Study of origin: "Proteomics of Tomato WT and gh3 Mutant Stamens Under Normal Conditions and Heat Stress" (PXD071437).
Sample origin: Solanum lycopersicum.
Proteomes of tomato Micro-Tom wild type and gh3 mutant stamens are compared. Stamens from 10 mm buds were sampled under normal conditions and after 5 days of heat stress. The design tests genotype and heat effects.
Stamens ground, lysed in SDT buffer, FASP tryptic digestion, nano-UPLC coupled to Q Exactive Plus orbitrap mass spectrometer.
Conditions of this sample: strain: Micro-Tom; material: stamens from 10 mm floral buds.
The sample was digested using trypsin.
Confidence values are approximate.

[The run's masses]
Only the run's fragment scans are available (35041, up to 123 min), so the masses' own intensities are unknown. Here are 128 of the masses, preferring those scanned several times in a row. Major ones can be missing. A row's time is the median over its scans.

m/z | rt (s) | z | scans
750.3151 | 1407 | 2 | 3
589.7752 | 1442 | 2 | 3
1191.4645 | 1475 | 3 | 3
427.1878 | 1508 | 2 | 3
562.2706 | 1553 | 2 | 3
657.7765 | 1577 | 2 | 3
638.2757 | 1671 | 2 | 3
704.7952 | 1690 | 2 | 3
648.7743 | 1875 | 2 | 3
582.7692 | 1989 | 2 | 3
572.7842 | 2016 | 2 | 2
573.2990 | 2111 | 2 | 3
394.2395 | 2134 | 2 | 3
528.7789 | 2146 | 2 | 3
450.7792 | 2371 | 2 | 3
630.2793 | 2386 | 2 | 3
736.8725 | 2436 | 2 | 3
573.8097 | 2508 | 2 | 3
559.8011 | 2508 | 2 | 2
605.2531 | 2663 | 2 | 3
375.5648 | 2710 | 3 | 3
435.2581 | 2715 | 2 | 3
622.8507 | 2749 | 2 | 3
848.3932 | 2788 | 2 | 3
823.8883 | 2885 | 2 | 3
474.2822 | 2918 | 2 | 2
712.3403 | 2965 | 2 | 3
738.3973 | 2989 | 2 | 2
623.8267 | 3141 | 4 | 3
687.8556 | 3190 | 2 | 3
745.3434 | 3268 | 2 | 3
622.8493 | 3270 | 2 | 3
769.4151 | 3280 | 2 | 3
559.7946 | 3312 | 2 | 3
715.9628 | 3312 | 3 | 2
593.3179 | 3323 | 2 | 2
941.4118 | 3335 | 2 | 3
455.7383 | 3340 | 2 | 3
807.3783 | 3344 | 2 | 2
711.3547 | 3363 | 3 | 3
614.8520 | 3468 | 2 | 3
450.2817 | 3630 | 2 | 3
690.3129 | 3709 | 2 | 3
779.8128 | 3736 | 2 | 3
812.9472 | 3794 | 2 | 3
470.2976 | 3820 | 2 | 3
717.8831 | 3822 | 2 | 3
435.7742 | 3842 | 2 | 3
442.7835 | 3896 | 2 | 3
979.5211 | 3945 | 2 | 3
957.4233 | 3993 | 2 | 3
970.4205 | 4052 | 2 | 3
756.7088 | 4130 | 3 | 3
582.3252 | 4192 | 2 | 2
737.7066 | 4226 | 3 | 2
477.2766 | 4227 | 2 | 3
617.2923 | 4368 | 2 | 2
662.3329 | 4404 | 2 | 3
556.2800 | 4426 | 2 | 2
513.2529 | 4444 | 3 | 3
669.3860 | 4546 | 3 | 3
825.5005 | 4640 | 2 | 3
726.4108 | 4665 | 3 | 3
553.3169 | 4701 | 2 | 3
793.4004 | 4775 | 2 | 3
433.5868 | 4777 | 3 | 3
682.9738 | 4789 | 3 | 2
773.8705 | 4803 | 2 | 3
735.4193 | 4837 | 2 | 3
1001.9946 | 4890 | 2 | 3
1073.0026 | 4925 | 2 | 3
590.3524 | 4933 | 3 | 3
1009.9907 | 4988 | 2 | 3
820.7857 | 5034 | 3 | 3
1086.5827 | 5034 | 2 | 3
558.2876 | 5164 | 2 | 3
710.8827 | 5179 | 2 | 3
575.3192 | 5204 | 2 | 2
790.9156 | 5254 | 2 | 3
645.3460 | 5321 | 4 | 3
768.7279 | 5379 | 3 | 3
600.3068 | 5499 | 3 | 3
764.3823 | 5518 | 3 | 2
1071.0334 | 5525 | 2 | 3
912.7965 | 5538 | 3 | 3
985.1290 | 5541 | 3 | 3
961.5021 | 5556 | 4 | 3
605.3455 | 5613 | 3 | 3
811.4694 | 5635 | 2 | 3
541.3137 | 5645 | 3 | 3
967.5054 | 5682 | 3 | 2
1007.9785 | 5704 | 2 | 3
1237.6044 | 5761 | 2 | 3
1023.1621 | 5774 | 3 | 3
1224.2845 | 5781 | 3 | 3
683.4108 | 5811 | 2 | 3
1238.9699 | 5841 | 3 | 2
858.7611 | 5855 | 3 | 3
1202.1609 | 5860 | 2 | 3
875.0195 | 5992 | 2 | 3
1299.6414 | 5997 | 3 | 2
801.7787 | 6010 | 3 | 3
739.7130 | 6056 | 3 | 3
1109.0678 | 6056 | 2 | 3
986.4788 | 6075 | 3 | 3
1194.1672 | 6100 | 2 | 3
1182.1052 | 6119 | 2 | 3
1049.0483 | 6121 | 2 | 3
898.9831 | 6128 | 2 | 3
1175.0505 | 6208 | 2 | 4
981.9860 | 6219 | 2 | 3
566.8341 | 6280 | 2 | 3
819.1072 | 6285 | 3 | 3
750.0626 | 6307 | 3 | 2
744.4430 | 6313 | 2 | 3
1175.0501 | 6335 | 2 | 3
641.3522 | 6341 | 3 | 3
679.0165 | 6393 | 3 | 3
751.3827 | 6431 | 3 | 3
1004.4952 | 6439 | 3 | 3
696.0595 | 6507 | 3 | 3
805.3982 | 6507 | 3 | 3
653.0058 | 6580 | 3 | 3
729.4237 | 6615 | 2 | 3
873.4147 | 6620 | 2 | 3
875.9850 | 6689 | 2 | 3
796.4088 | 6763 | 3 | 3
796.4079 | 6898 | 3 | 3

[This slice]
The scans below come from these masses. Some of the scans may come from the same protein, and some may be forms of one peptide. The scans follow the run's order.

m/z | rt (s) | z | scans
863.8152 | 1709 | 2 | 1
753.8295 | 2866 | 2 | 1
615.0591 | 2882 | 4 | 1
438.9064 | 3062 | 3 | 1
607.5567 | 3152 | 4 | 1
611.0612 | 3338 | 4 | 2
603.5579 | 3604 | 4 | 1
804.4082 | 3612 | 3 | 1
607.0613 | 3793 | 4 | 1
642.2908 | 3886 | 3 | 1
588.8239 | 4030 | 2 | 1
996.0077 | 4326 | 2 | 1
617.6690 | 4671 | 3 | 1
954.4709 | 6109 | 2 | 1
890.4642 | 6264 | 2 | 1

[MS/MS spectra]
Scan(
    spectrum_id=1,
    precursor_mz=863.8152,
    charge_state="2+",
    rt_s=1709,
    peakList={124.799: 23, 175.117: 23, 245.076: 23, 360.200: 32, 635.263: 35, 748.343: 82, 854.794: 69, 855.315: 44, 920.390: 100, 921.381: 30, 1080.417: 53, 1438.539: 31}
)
Ion assignments: 175.117 = y1 +R | 360.200 = y3 +NA | 635.263 = y5 +C(cam)D | 748.343 = y6 +L | 920.390 = y8 +GD | 1080.417 = y9 +C(cam) | 1438.539 = y12 +DEN | 855.315 = precursor-NH3²⁺ | 245.076 = internal-DE
Matches: {"QC(cam)DENC(cam)GDLC(cam)DNAR": "99%"}
From: Transcription initiation factor TFIID subunit 15b (A0A3Q7H130)

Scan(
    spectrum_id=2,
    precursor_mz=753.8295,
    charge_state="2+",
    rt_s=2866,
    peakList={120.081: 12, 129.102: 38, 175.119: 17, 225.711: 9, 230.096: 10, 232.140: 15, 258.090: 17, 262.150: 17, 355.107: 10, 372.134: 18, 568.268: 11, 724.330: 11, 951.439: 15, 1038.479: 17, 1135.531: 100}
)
Ion assignments: 175.119 = y1 +R | 951.439 = y8 | 1038.479 = y9 +S | 1135.531 = y10 +P | 568.268 = y10²⁺ | 258.090 = b2 +C(cam)P | 372.134 = b3 +N | 355.107 = b3-NH3 | 230.096 = a2 | 120.081 = imm(F)
Matches: {"C(cam)PNPSC(cam)GNLNFAR": "90%"}
From: Transcription initiation factor TFIID subunit 15b (A0A3Q7H130)

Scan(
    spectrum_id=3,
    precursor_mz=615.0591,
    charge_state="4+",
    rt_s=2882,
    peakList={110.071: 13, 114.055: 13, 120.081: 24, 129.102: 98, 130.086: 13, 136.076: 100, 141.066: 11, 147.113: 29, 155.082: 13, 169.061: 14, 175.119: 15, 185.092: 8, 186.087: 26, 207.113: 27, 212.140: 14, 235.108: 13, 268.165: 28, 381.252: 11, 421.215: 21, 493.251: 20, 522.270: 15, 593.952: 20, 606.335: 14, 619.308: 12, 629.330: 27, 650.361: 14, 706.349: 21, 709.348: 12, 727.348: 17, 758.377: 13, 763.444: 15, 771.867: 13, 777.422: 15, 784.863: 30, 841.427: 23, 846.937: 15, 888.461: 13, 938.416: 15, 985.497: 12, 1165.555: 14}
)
Ion assignments: 147.113 = y1 +K | 841.427 = y7 | 421.215 = y7²⁺ | 846.937 = y15²⁺ | 758.377 = y20³⁺ | 114.055 = b1 +(ac)-A | 185.092 = b2 +A | 129.102 = y1-H2O | 130.086 = y1-NH3 | 727.348 = y6-NH3 | 777.422 = y7-CH4SO | 268.165 = internal-PGL | 110.071 = imm(H) | 136.076 = imm(Y)
Matches: {"(ac)-AAYAAM(ox)KPTKPGLEEPAEM(ox)IHK": "60%"}
From: Small ribosomal subunit protein uS10 domain-containing protein (LOC101245205, A0A3Q7EMX2), if the peptide is right

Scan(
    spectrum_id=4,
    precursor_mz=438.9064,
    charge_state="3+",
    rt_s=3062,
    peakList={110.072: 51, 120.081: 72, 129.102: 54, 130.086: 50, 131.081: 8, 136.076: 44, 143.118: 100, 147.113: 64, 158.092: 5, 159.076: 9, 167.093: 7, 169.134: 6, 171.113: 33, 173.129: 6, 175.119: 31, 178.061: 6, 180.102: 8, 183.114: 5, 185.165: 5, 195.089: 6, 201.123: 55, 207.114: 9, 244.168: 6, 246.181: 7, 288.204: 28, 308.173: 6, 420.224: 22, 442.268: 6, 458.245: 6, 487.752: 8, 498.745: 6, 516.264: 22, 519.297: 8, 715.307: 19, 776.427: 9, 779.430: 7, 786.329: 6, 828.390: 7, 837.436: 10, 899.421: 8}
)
Ion assignments: 147.113 = y1 +K | 246.181 = y2 +V | 837.436 = y7 | 487.752 = y8²⁺ +H | 516.264 = y9²⁺ +G | 171.113 = b2 +AV | 129.102 = y1-H2O | 130.086 = y1-NH3 | 143.118 = a2 | 167.093 = internal-GH-CO | 195.089 = internal-GH | 308.173 = internal-LGH | 110.072 = imm(H) | 136.076 = imm(Y)
Matches: {"AVLGHDEYLAVK": "99%"}
From: Uncharacterized protein (A0A3Q7I9C7)

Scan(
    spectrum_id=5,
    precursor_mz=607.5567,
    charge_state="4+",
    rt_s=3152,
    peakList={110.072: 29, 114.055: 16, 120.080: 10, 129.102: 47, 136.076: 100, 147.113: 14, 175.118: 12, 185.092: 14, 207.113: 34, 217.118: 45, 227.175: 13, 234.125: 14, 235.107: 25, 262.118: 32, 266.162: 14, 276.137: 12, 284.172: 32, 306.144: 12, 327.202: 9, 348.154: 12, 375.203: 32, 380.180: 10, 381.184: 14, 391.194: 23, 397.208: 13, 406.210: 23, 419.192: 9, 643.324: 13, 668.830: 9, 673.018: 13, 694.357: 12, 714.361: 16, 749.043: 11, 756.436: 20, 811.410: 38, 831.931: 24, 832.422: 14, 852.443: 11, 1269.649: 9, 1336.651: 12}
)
Ion assignments: 147.113 = y1 +K | 284.172 = y2 +H | 643.324 = y5 +EMV | 714.361 = y6 +A | 811.410 = y7 +P | 406.210 = y7²⁺ | 1336.651 = y12 | 668.830 = y12²⁺ | 831.931 = y15²⁺ +PTK | 114.055 = b1 +(ac)-A | 185.092 = b2 +A | 348.154 = b3 +Y | 419.192 = b4 +A | 129.102 = y1-H2O | 266.162 = y2-H2O | 397.208 = y7-H2O²⁺ | 391.194 = a4 | 207.113 = internal-AY-CO | 235.107 = internal-AY | 276.137 = internal-M(ox)K | 306.144 = internal-AYA | 327.202 = internal-KPT | 110.072 = imm(H) | 136.076 = imm(Y)
Matches: {"(ac)-AAYAAM(ox)KPTKPGLEEPAEMVHK": "99%"}
From: a variant or close relative of Small ribosomal subunit protein uS10 domain-containing protein (LOC101245205, A0A3Q7EMX2)

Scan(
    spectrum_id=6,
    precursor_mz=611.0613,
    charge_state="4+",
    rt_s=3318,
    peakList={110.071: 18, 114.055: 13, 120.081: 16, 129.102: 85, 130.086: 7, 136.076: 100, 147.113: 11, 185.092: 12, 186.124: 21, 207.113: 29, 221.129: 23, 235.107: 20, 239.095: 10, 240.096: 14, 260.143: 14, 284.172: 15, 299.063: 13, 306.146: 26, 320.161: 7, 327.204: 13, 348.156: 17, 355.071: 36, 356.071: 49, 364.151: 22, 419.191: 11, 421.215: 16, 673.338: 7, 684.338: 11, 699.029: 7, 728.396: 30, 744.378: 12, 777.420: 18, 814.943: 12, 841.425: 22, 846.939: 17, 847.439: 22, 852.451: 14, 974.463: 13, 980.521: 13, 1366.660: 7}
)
Ion assignments: 147.113 = y1 +K | 284.172 = y2 +H | 673.338 = y5 +EM(ox)I | 744.378 = y6 +A | 841.425 = y7 +P | 421.215 = y7²⁺ | 1366.660 = y12 | 846.939 = y15²⁺ +PTK | 114.055 = b1 +(ac)-A | 185.092 = b2 +A | 348.156 = b3 +Y | 419.191 = b4 +A | 129.102 = y1-H2O | 130.086 = y1-NH3 | 777.420 = y7-CH4SO | 320.161 = a3 | 306.146 = internal-AYA | 327.204 = internal-KPT | 110.071 = imm(H) | 136.076 = imm(Y) | 847.439 = y15²⁺ iso1
Matches: {"(ac)-AAYAAMKPTKPGLEEPAEM(ox)IHK": "99%"}
From: Small ribosomal subunit protein uS10 domain-containing protein (LOC101245205, A0A3Q7EMX2)

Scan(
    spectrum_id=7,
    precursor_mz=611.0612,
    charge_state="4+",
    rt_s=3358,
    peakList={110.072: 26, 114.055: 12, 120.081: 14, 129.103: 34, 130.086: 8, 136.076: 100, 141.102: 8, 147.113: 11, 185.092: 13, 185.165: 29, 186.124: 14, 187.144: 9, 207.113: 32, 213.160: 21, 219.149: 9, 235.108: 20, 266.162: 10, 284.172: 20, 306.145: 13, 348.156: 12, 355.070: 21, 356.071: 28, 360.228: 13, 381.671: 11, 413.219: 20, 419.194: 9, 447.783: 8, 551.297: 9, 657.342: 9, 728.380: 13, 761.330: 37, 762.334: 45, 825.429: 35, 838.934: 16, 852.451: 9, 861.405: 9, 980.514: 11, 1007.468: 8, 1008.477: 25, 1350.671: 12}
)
The same precursor as scan 6. A modification may sit on another residue here, which would move the fragments between the two sites. Shared peaks include that scan's b1, b2, b3, b4, y1 and y2.
Ion assignments: 147.113 = y1 +K | 284.172 = y2 +H | 657.342 = y5 +EMI | 728.380 = y6 +A | 825.429 = y7 +P | 413.219 = y7²⁺ | 1350.671 = y12 | 838.934 = y15²⁺ +PTK | 114.055 = b1 +(ac)-A | 185.092 = b2 +A | 348.156 = b3 +Y | 419.194 = b4 +A | 129.103 = y1-H2O | 130.086 = y1-NH3 | 266.162 = y2-H2O | 207.113 = internal-AY-CO | 235.108 = internal-AY | 306.145 = internal-AYA | 110.072 = imm(H) | 136.076 = imm(Y)
Matches: {"(ac)-AAYAAM(ox)KPTKPGLEEPAEMIHK": "99%"}
From: Small ribosomal subunit protein uS10 domain-containing protein (LOC101245205, A0A3Q7EMX2)

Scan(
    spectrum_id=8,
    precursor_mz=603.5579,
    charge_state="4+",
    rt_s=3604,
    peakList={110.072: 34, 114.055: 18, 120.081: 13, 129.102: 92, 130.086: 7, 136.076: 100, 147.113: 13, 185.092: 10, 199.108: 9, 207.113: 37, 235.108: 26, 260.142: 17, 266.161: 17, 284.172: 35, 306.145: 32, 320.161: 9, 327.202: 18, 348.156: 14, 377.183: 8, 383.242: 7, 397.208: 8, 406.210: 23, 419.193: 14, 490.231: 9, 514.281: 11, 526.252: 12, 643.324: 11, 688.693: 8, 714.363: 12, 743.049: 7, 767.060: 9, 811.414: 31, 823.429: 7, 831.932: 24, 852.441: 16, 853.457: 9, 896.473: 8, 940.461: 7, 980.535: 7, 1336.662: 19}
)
Compared with scan 5, this peptide measures about 16.00 Da lighter. Shared peaks include scan 5's y1, y2, y5, y6, y7, y7²⁺, y12 and y15²⁺.
Ion assignments: 147.113 = y1 +K | 284.172 = y2 +H | 383.242 = y3 +V | 514.281 = y4 +M | 643.324 = y5 +E | 714.363 = y6 +A | 811.414 = y7 +P | 406.210 = y7²⁺ | 940.461 = y8 +E | 1336.662 = y12 | 831.932 = y15²⁺ +PTK | 688.693 = y19³⁺ | 743.049 = y20³⁺ +Y | 114.055 = b1 +(ac)-A | 185.092 = b2 +A | 348.156 = b3 +Y | 419.193 = b4 +A | 490.231 = b5 +A | 129.102 = y1-H2O | 130.086 = y1-NH3 | 266.161 = y2-H2O | 397.208 = y7-H2O²⁺ | 526.252 = y9-H2O²⁺ | 320.161 = a3 | 199.108 = internal-PT | 207.113 = internal-AY-CO | 235.108 = internal-AY | 260.142 = internal-MK | 306.145 = internal-AYA | 327.202 = internal-KPT | 377.183 = internal-AYAA | 110.072 = imm(H) | 136.076 = imm(Y)
Matches: {"(ac)-AAYAAMKPTKPGLEEPAEMVHK": "99%"}
From: a variant or close relative of Small ribosomal subunit protein uS10 domain-containing protein (LOC101245205, A0A3Q7EMX2)

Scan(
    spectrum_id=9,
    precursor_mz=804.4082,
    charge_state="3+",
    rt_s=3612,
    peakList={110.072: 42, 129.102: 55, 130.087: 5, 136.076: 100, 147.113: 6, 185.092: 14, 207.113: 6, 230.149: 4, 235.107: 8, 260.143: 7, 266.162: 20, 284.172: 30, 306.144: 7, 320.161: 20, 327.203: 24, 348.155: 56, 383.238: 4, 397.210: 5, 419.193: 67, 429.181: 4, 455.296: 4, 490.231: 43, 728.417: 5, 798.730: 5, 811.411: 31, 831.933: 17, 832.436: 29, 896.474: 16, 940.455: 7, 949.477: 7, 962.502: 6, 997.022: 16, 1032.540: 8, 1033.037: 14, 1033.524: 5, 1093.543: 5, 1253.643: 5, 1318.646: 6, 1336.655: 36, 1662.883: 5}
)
The same neutral mass as scan 8, in a different charge state and at about the same time. Shared peaks include that scan's b5, y1, y2, y3, y7, y8, y12 and y15²⁺.
Ion assignments: 147.113 = y1 +K | 284.172 = y2 +H | 383.238 = y3 +V | 811.411 = y7 | 940.455 = y8 +E | 1336.655 = y12 | 831.933 = y15²⁺ +PTK | 997.022 = y18²⁺ +AMK | 1032.540 = y19²⁺ +A | 185.092 = b2 +(ac)-AA | 348.155 = b3 +Y | 419.193 = b4 +A | 490.231 = b5 +A | 949.477 = b18²⁺ | 129.102 = y1-H2O | 130.087 = y1-NH3 | 266.162 = y2-H2O | 397.210 = y7-H2O²⁺ | 1318.646 = y12-H2O | 320.161 = a3 | 798.730 = precursor-NH3³⁺ | 207.113 = internal-AY-CO | 230.149 = internal-TK | 235.107 = internal-AY | 260.143 = internal-MK | 306.144 = internal-AYA | 327.203 = internal-KPT | 429.181 = internal-PAEM | 455.296 = internal-KPTK | 110.072 = imm(H) | 136.076 = imm(Y) | 832.436 = y15²⁺ iso1 | 1033.037 = y19²⁺ iso1
Matches: {"(ac)-AAYAAMKPTKPGLEEPAEMVHK": "99%"}
From: a variant or close relative of Small ribosomal subunit protein uS10 domain-containing protein (LOC101245205, A0A3Q7EMX2)

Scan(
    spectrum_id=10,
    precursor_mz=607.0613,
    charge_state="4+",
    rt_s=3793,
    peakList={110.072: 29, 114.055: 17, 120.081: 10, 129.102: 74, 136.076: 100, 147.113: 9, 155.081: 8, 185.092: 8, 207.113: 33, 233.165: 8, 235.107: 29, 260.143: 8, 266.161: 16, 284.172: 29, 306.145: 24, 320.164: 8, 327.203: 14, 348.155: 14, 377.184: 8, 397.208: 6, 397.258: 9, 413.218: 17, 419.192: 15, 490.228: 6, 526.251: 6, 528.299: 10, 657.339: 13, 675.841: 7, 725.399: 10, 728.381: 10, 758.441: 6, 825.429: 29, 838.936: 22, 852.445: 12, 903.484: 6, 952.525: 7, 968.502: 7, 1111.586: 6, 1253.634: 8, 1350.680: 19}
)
Relative to scan 7, this peptide measures about 16.00 Da lighter. Shared peaks include scan 7's y1, y2, y5, y6, y7, y7²⁺, y12 and y15²⁺.
Ion assignments: 147.113 = y1 +K | 284.172 = y2 +H | 397.258 = y3 +I | 528.299 = y4 +M | 657.339 = y5 +E | 728.381 = y6 +A | 825.429 = y7 +P | 413.218 = y7²⁺ | 1253.634 = y11 | 1350.680 = y12 +P | 675.841 = y12²⁺ | 838.936 = y15²⁺ +PTK | 968.502 = y17²⁺ +MK | 114.055 = b1 +(ac)-A | 185.092 = b2 +A | 348.155 = b3 +Y | 419.192 = b4 +A | 490.228 = b5 +A | 129.102 = y1-H2O | 266.161 = y2-H2O | 320.164 = a3 | 155.081 = internal-PG | 207.113 = internal-AY-CO | 235.107 = internal-AY | 260.143 = internal-MK | 306.145 = internal-AYA | 327.203 = internal-KPT | 377.184 = internal-AYAA | 397.208 = internal-PGLE | 526.251 = internal-PGLEE | 110.072 = imm(H) | 136.076 = imm(Y)
Matches: {"(ac)-AAYAAMKPTKPGLEEPAEMIHK": "99%"}
From: Small ribosomal subunit protein uS10 domain-containing protein (LOC101245205, A0A3Q7EMX2)

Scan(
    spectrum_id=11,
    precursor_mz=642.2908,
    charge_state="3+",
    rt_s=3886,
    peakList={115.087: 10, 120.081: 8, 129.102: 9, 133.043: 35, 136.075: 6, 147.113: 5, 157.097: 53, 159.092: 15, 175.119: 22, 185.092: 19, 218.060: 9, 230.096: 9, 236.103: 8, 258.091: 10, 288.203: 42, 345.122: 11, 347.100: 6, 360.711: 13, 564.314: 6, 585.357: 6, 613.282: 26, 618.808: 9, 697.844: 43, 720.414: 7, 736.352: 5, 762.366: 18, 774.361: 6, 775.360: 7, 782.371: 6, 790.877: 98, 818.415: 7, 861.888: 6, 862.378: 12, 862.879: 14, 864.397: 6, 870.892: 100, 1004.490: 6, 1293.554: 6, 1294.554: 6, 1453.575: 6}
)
Ion assignments: 175.119 = y1 +R | 288.203 = y2 +L | 564.314 = y4 +FE | 720.414 = y5 +R | 360.711 = y5²⁺ | 618.808 = y9²⁺ | 697.844 = y11²⁺ +GT | 762.366 = y12²⁺ +E | 790.877 = y13²⁺ +G | 870.892 = y14²⁺ +C(cam) | 613.282 = y15³⁺ +P | 185.092 = b2 +SP | 345.122 = b3 +C(cam) | 818.415 = y6-NH3 | 1004.490 = y7-NH3 | 782.371 = y13-NH3²⁺ | 861.888 = y14-H2O²⁺ | 862.378 = y14-NH3²⁺ | 157.097 = a2 | 218.060 = internal-C(cam)G | 230.096 = internal-PC(cam)-CO | 258.091 = internal-PC(cam) | 347.100 = internal-C(cam)GE | 120.081 = imm(F) | 133.043 = imm(C(cam)) | 159.092 = imm(W) | 862.879 = y14-NH3²⁺ iso1
Matches: {"SPC(cam)GEGTNTWDRFELR": "99%"}
From: Small ribosomal subunit protein uS10 domain-containing protein (LOC101245205, A0A3Q7EMX2)

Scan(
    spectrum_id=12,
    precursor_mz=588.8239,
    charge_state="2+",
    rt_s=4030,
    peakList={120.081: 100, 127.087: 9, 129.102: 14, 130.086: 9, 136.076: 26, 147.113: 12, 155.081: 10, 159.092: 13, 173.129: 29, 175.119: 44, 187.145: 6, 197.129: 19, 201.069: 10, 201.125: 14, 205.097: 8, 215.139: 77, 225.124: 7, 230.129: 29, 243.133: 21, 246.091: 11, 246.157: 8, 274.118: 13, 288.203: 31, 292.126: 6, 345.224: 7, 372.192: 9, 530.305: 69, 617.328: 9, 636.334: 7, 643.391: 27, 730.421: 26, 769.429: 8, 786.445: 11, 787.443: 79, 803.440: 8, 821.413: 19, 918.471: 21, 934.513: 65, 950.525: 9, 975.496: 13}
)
Ion assignments: 175.119 = y1 +R | 246.157 = y2 +A | 345.224 = y3 +V | 530.305 = y5 +GQ | 643.391 = y6 +I | 730.421 = y7 +S | 787.443 = y8 +G | 934.513 = y9 +F | 243.133 = b2 +EL | 769.429 = y8-H2O | 225.124 = b2-H2O | 372.192 = b3-H2O | 215.139 = a2 | 173.129 = internal-SI-CO | 201.125 = internal-SI | 205.097 = internal-FG | 120.081 = imm(F)
Matches: {"ELFGSIGQVAR": "99%"}
From: Transcription initiation factor TFIID subunit 15b (A0A3Q7H130)

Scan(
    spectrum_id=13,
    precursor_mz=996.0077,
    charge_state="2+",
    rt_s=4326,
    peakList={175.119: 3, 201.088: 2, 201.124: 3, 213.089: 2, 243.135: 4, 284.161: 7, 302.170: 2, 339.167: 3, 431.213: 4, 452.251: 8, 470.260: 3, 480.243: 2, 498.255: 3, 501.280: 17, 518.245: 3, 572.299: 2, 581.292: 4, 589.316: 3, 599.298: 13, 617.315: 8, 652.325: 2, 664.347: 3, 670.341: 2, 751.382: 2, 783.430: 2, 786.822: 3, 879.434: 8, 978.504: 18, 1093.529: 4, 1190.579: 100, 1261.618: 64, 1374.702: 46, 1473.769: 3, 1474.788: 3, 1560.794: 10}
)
Ion assignments: 175.119 = y1 +R | 501.280 = y5 | 664.347 = y6 +Y | 751.382 = y7 +S | 879.434 = y8 +Q | 978.504 = y9 +V | 1093.529 = y10 +D | 1190.579 = y11 +P | 1261.618 = y12 +A | 1374.702 = y13 +I | 1473.769 = y14 +V | 1560.794 = y15 +S | 302.170 = b3 +TSL | 431.213 = b4 +E | 518.245 = b5 +S | 617.315 = b6 +V | 284.161 = b3-H2O | 599.298 = b6-H2O | 783.430 = b8-H2O | 589.316 = a6 | 201.124 = internal-SL | 213.089 = internal-PD | 243.135 = internal-LE
Matches: {"TSLESVIAPDVQSYPGATR": "99%"}
From: acetylglutamate kinase (NAGK, K4D4H5)

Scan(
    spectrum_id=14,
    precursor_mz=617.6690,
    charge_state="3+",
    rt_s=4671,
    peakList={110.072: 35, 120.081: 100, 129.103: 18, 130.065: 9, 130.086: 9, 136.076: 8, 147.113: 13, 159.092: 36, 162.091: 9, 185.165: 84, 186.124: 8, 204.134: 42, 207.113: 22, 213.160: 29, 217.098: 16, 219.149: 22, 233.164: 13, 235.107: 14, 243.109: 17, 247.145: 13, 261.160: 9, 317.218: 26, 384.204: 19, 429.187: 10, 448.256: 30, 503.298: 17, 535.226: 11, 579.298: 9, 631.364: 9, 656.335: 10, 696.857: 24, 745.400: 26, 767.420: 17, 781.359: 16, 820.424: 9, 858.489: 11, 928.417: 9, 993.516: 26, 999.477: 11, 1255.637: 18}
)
Ion assignments: 147.113 = y1 +K | 204.134 = y2 +G | 317.218 = y3 +L | 503.298 = y4 +W | 745.400 = y6 +NQ | 858.489 = y7 +I | 1255.637 = y12 | 696.857 = y13²⁺ +H | 213.160 = b2 +IV | 767.420 = b8 | 993.516 = b10 +PE | 129.103 = y1-H2O | 130.086 = y1-NH3 | 186.124 = y2-H2O | 185.165 = a2 | 219.149 = internal-VF-CO | 243.109 = internal-NQ | 247.145 = internal-VF | 384.204 = internal-FVH | 429.187 = internal-NQW | 110.072 = imm(H) | 120.081 = imm(F) | 159.092 = imm(W)
Matches: {"IVFVHGGGPEINQWLGK": "99%"}
From: acetylglutamate kinase (NAGK, K4D4H5)

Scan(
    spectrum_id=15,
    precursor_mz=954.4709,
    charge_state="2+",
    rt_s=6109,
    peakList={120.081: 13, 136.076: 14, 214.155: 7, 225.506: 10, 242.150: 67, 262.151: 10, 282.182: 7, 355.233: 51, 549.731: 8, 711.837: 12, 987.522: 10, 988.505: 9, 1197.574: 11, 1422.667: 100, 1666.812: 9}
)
Ion assignments: 262.151 = y2 +SR | 1422.667 = y13 | 711.837 = y13²⁺ | 242.150 = b2 +LQ | 355.233 = b3 +I | 214.155 = a2 | 120.081 = imm(F)
Matches: {"LQIMPGAAELC(cam)SFLDSR": "90%"}
From: Uncharacterized protein (A0A3Q7I9C7)

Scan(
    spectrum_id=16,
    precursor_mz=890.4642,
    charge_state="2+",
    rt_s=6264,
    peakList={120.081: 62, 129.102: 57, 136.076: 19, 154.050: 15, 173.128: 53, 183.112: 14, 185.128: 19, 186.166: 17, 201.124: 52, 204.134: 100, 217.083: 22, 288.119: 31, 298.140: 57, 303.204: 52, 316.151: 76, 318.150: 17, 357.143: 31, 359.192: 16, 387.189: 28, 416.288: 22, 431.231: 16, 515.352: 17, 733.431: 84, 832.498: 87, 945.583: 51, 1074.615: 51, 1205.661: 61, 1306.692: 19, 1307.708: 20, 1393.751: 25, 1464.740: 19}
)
Ion assignments: 204.134 = y2 +GK | 303.204 = y3 +V | 416.288 = y4 +L | 515.352 = y5 +V | 733.431 = y7 +SM | 832.498 = y8 +V | 945.583 = y9 +I | 1074.615 = y10 +E | 1205.661 = y11 +M | 1393.751 = y13 +ST | 201.124 = b2 +VT | 316.151 = b3 +D | 387.189 = b4 +A | 129.102 = y1-H2O | 183.112 = b2-H2O | 298.140 = b3-H2O | 173.128 = a2 | 359.192 = a4 | 217.083 = internal-TD | 288.119 = internal-TDA | 318.150 = internal-VSM | 431.231 = internal-IVSM
Matches: {"VTDASTMEIVSMVLVGK": "99%"}
From: acetylglutamate kinase (NAGK, K4D4H5)

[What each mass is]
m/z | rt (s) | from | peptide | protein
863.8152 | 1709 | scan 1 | QC(cam)DENC(cam)GDLC(cam)DNAR | Transcription initiation factor TFIID subunit 15b (A0A3Q7H130)
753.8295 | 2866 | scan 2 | C(cam)PNPSC(cam)GNLNFAR | Transcription initiation factor TFIID subunit 15b (A0A3Q7H130)
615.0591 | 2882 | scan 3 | (ac)-AAYAAM(ox)KPTKPGLEEPAEM(ox)IHK (uncertain) | Small ribosomal subunit protein uS10 domain-containing protein (A0A3Q7EMX2), if the peptide is right
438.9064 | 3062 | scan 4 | AVLGHDEYLAVK | Uncharacterized protein (A0A3Q7I9C7)
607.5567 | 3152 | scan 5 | (ac)-AAYAAM(ox)KPTKPGLEEPAEMVHK | a variant or close relative of Small ribosomal subunit protein uS10 domain-containing protein (A0A3Q7EMX2)
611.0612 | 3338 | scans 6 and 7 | (ac)-AAYAAMKPTKPGLEEPAEM(ox)IHK | Small ribosomal subunit protein uS10 domain-containing protein (A0A3Q7EMX2)
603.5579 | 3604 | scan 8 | (ac)-AAYAAMKPTKPGLEEPAEMVHK | a variant or close relative of Small ribosomal subunit protein uS10 domain-containing protein (A0A3Q7EMX2)
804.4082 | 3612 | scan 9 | (ac)-AAYAAMKPTKPGLEEPAEMVHK | a variant or close relative of Small ribosomal subunit protein uS10 domain-containing protein (A0A3Q7EMX2)
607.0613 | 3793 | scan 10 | (ac)-AAYAAMKPTKPGLEEPAEMIHK | Small ribosomal subunit protein uS10 domain-containing protein (A0A3Q7EMX2)
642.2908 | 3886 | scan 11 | SPC(cam)GEGTNTWDRFELR | Small ribosomal subunit protein uS10 domain-containing protein (A0A3Q7EMX2)
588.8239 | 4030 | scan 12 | ELFGSIGQVAR | Transcription initiation factor TFIID subunit 15b (A0A3Q7H130)
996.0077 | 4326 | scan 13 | TSLESVIAPDVQSYPGATR | NAGK
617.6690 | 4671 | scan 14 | IVFVHGGGPEINQWLGK | NAGK
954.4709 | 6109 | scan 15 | LQIMPGAAELC(cam)SFLDSR | Uncharacterized protein (A0A3Q7I9C7)
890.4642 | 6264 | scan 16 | VTDASTMEIVSMVLVGK | NAGK

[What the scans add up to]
- Scans 1, 2 and 12: 3 peptides of Transcription initiation factor TFIID subunit 15b (A0A3Q7H130). These scans cover residues 143-155, 328-341 and 358-368 of its 418 residues.
- Scans 4 and 15: 2 peptides of Uncharacterized protein (A0A3Q7I9C7). These scans cover residues 62-73 and 112-128 of its 981 residues.
- Scans 5, 6, 7, 8, 9, 10 and 11: 3 peptides of Small ribosomal subunit protein uS10 domain-containing protein (LOC101245205, A0A3Q7EMX2) or of its close relatives. Scan 3 may belong here too.
- Scans 13, 14 and 16: 3 peptides of acetylglutamate kinase (NAGK, K4D4H5). These scans cover residues 51-69, 120-136 and 149-165 of its 347 residues.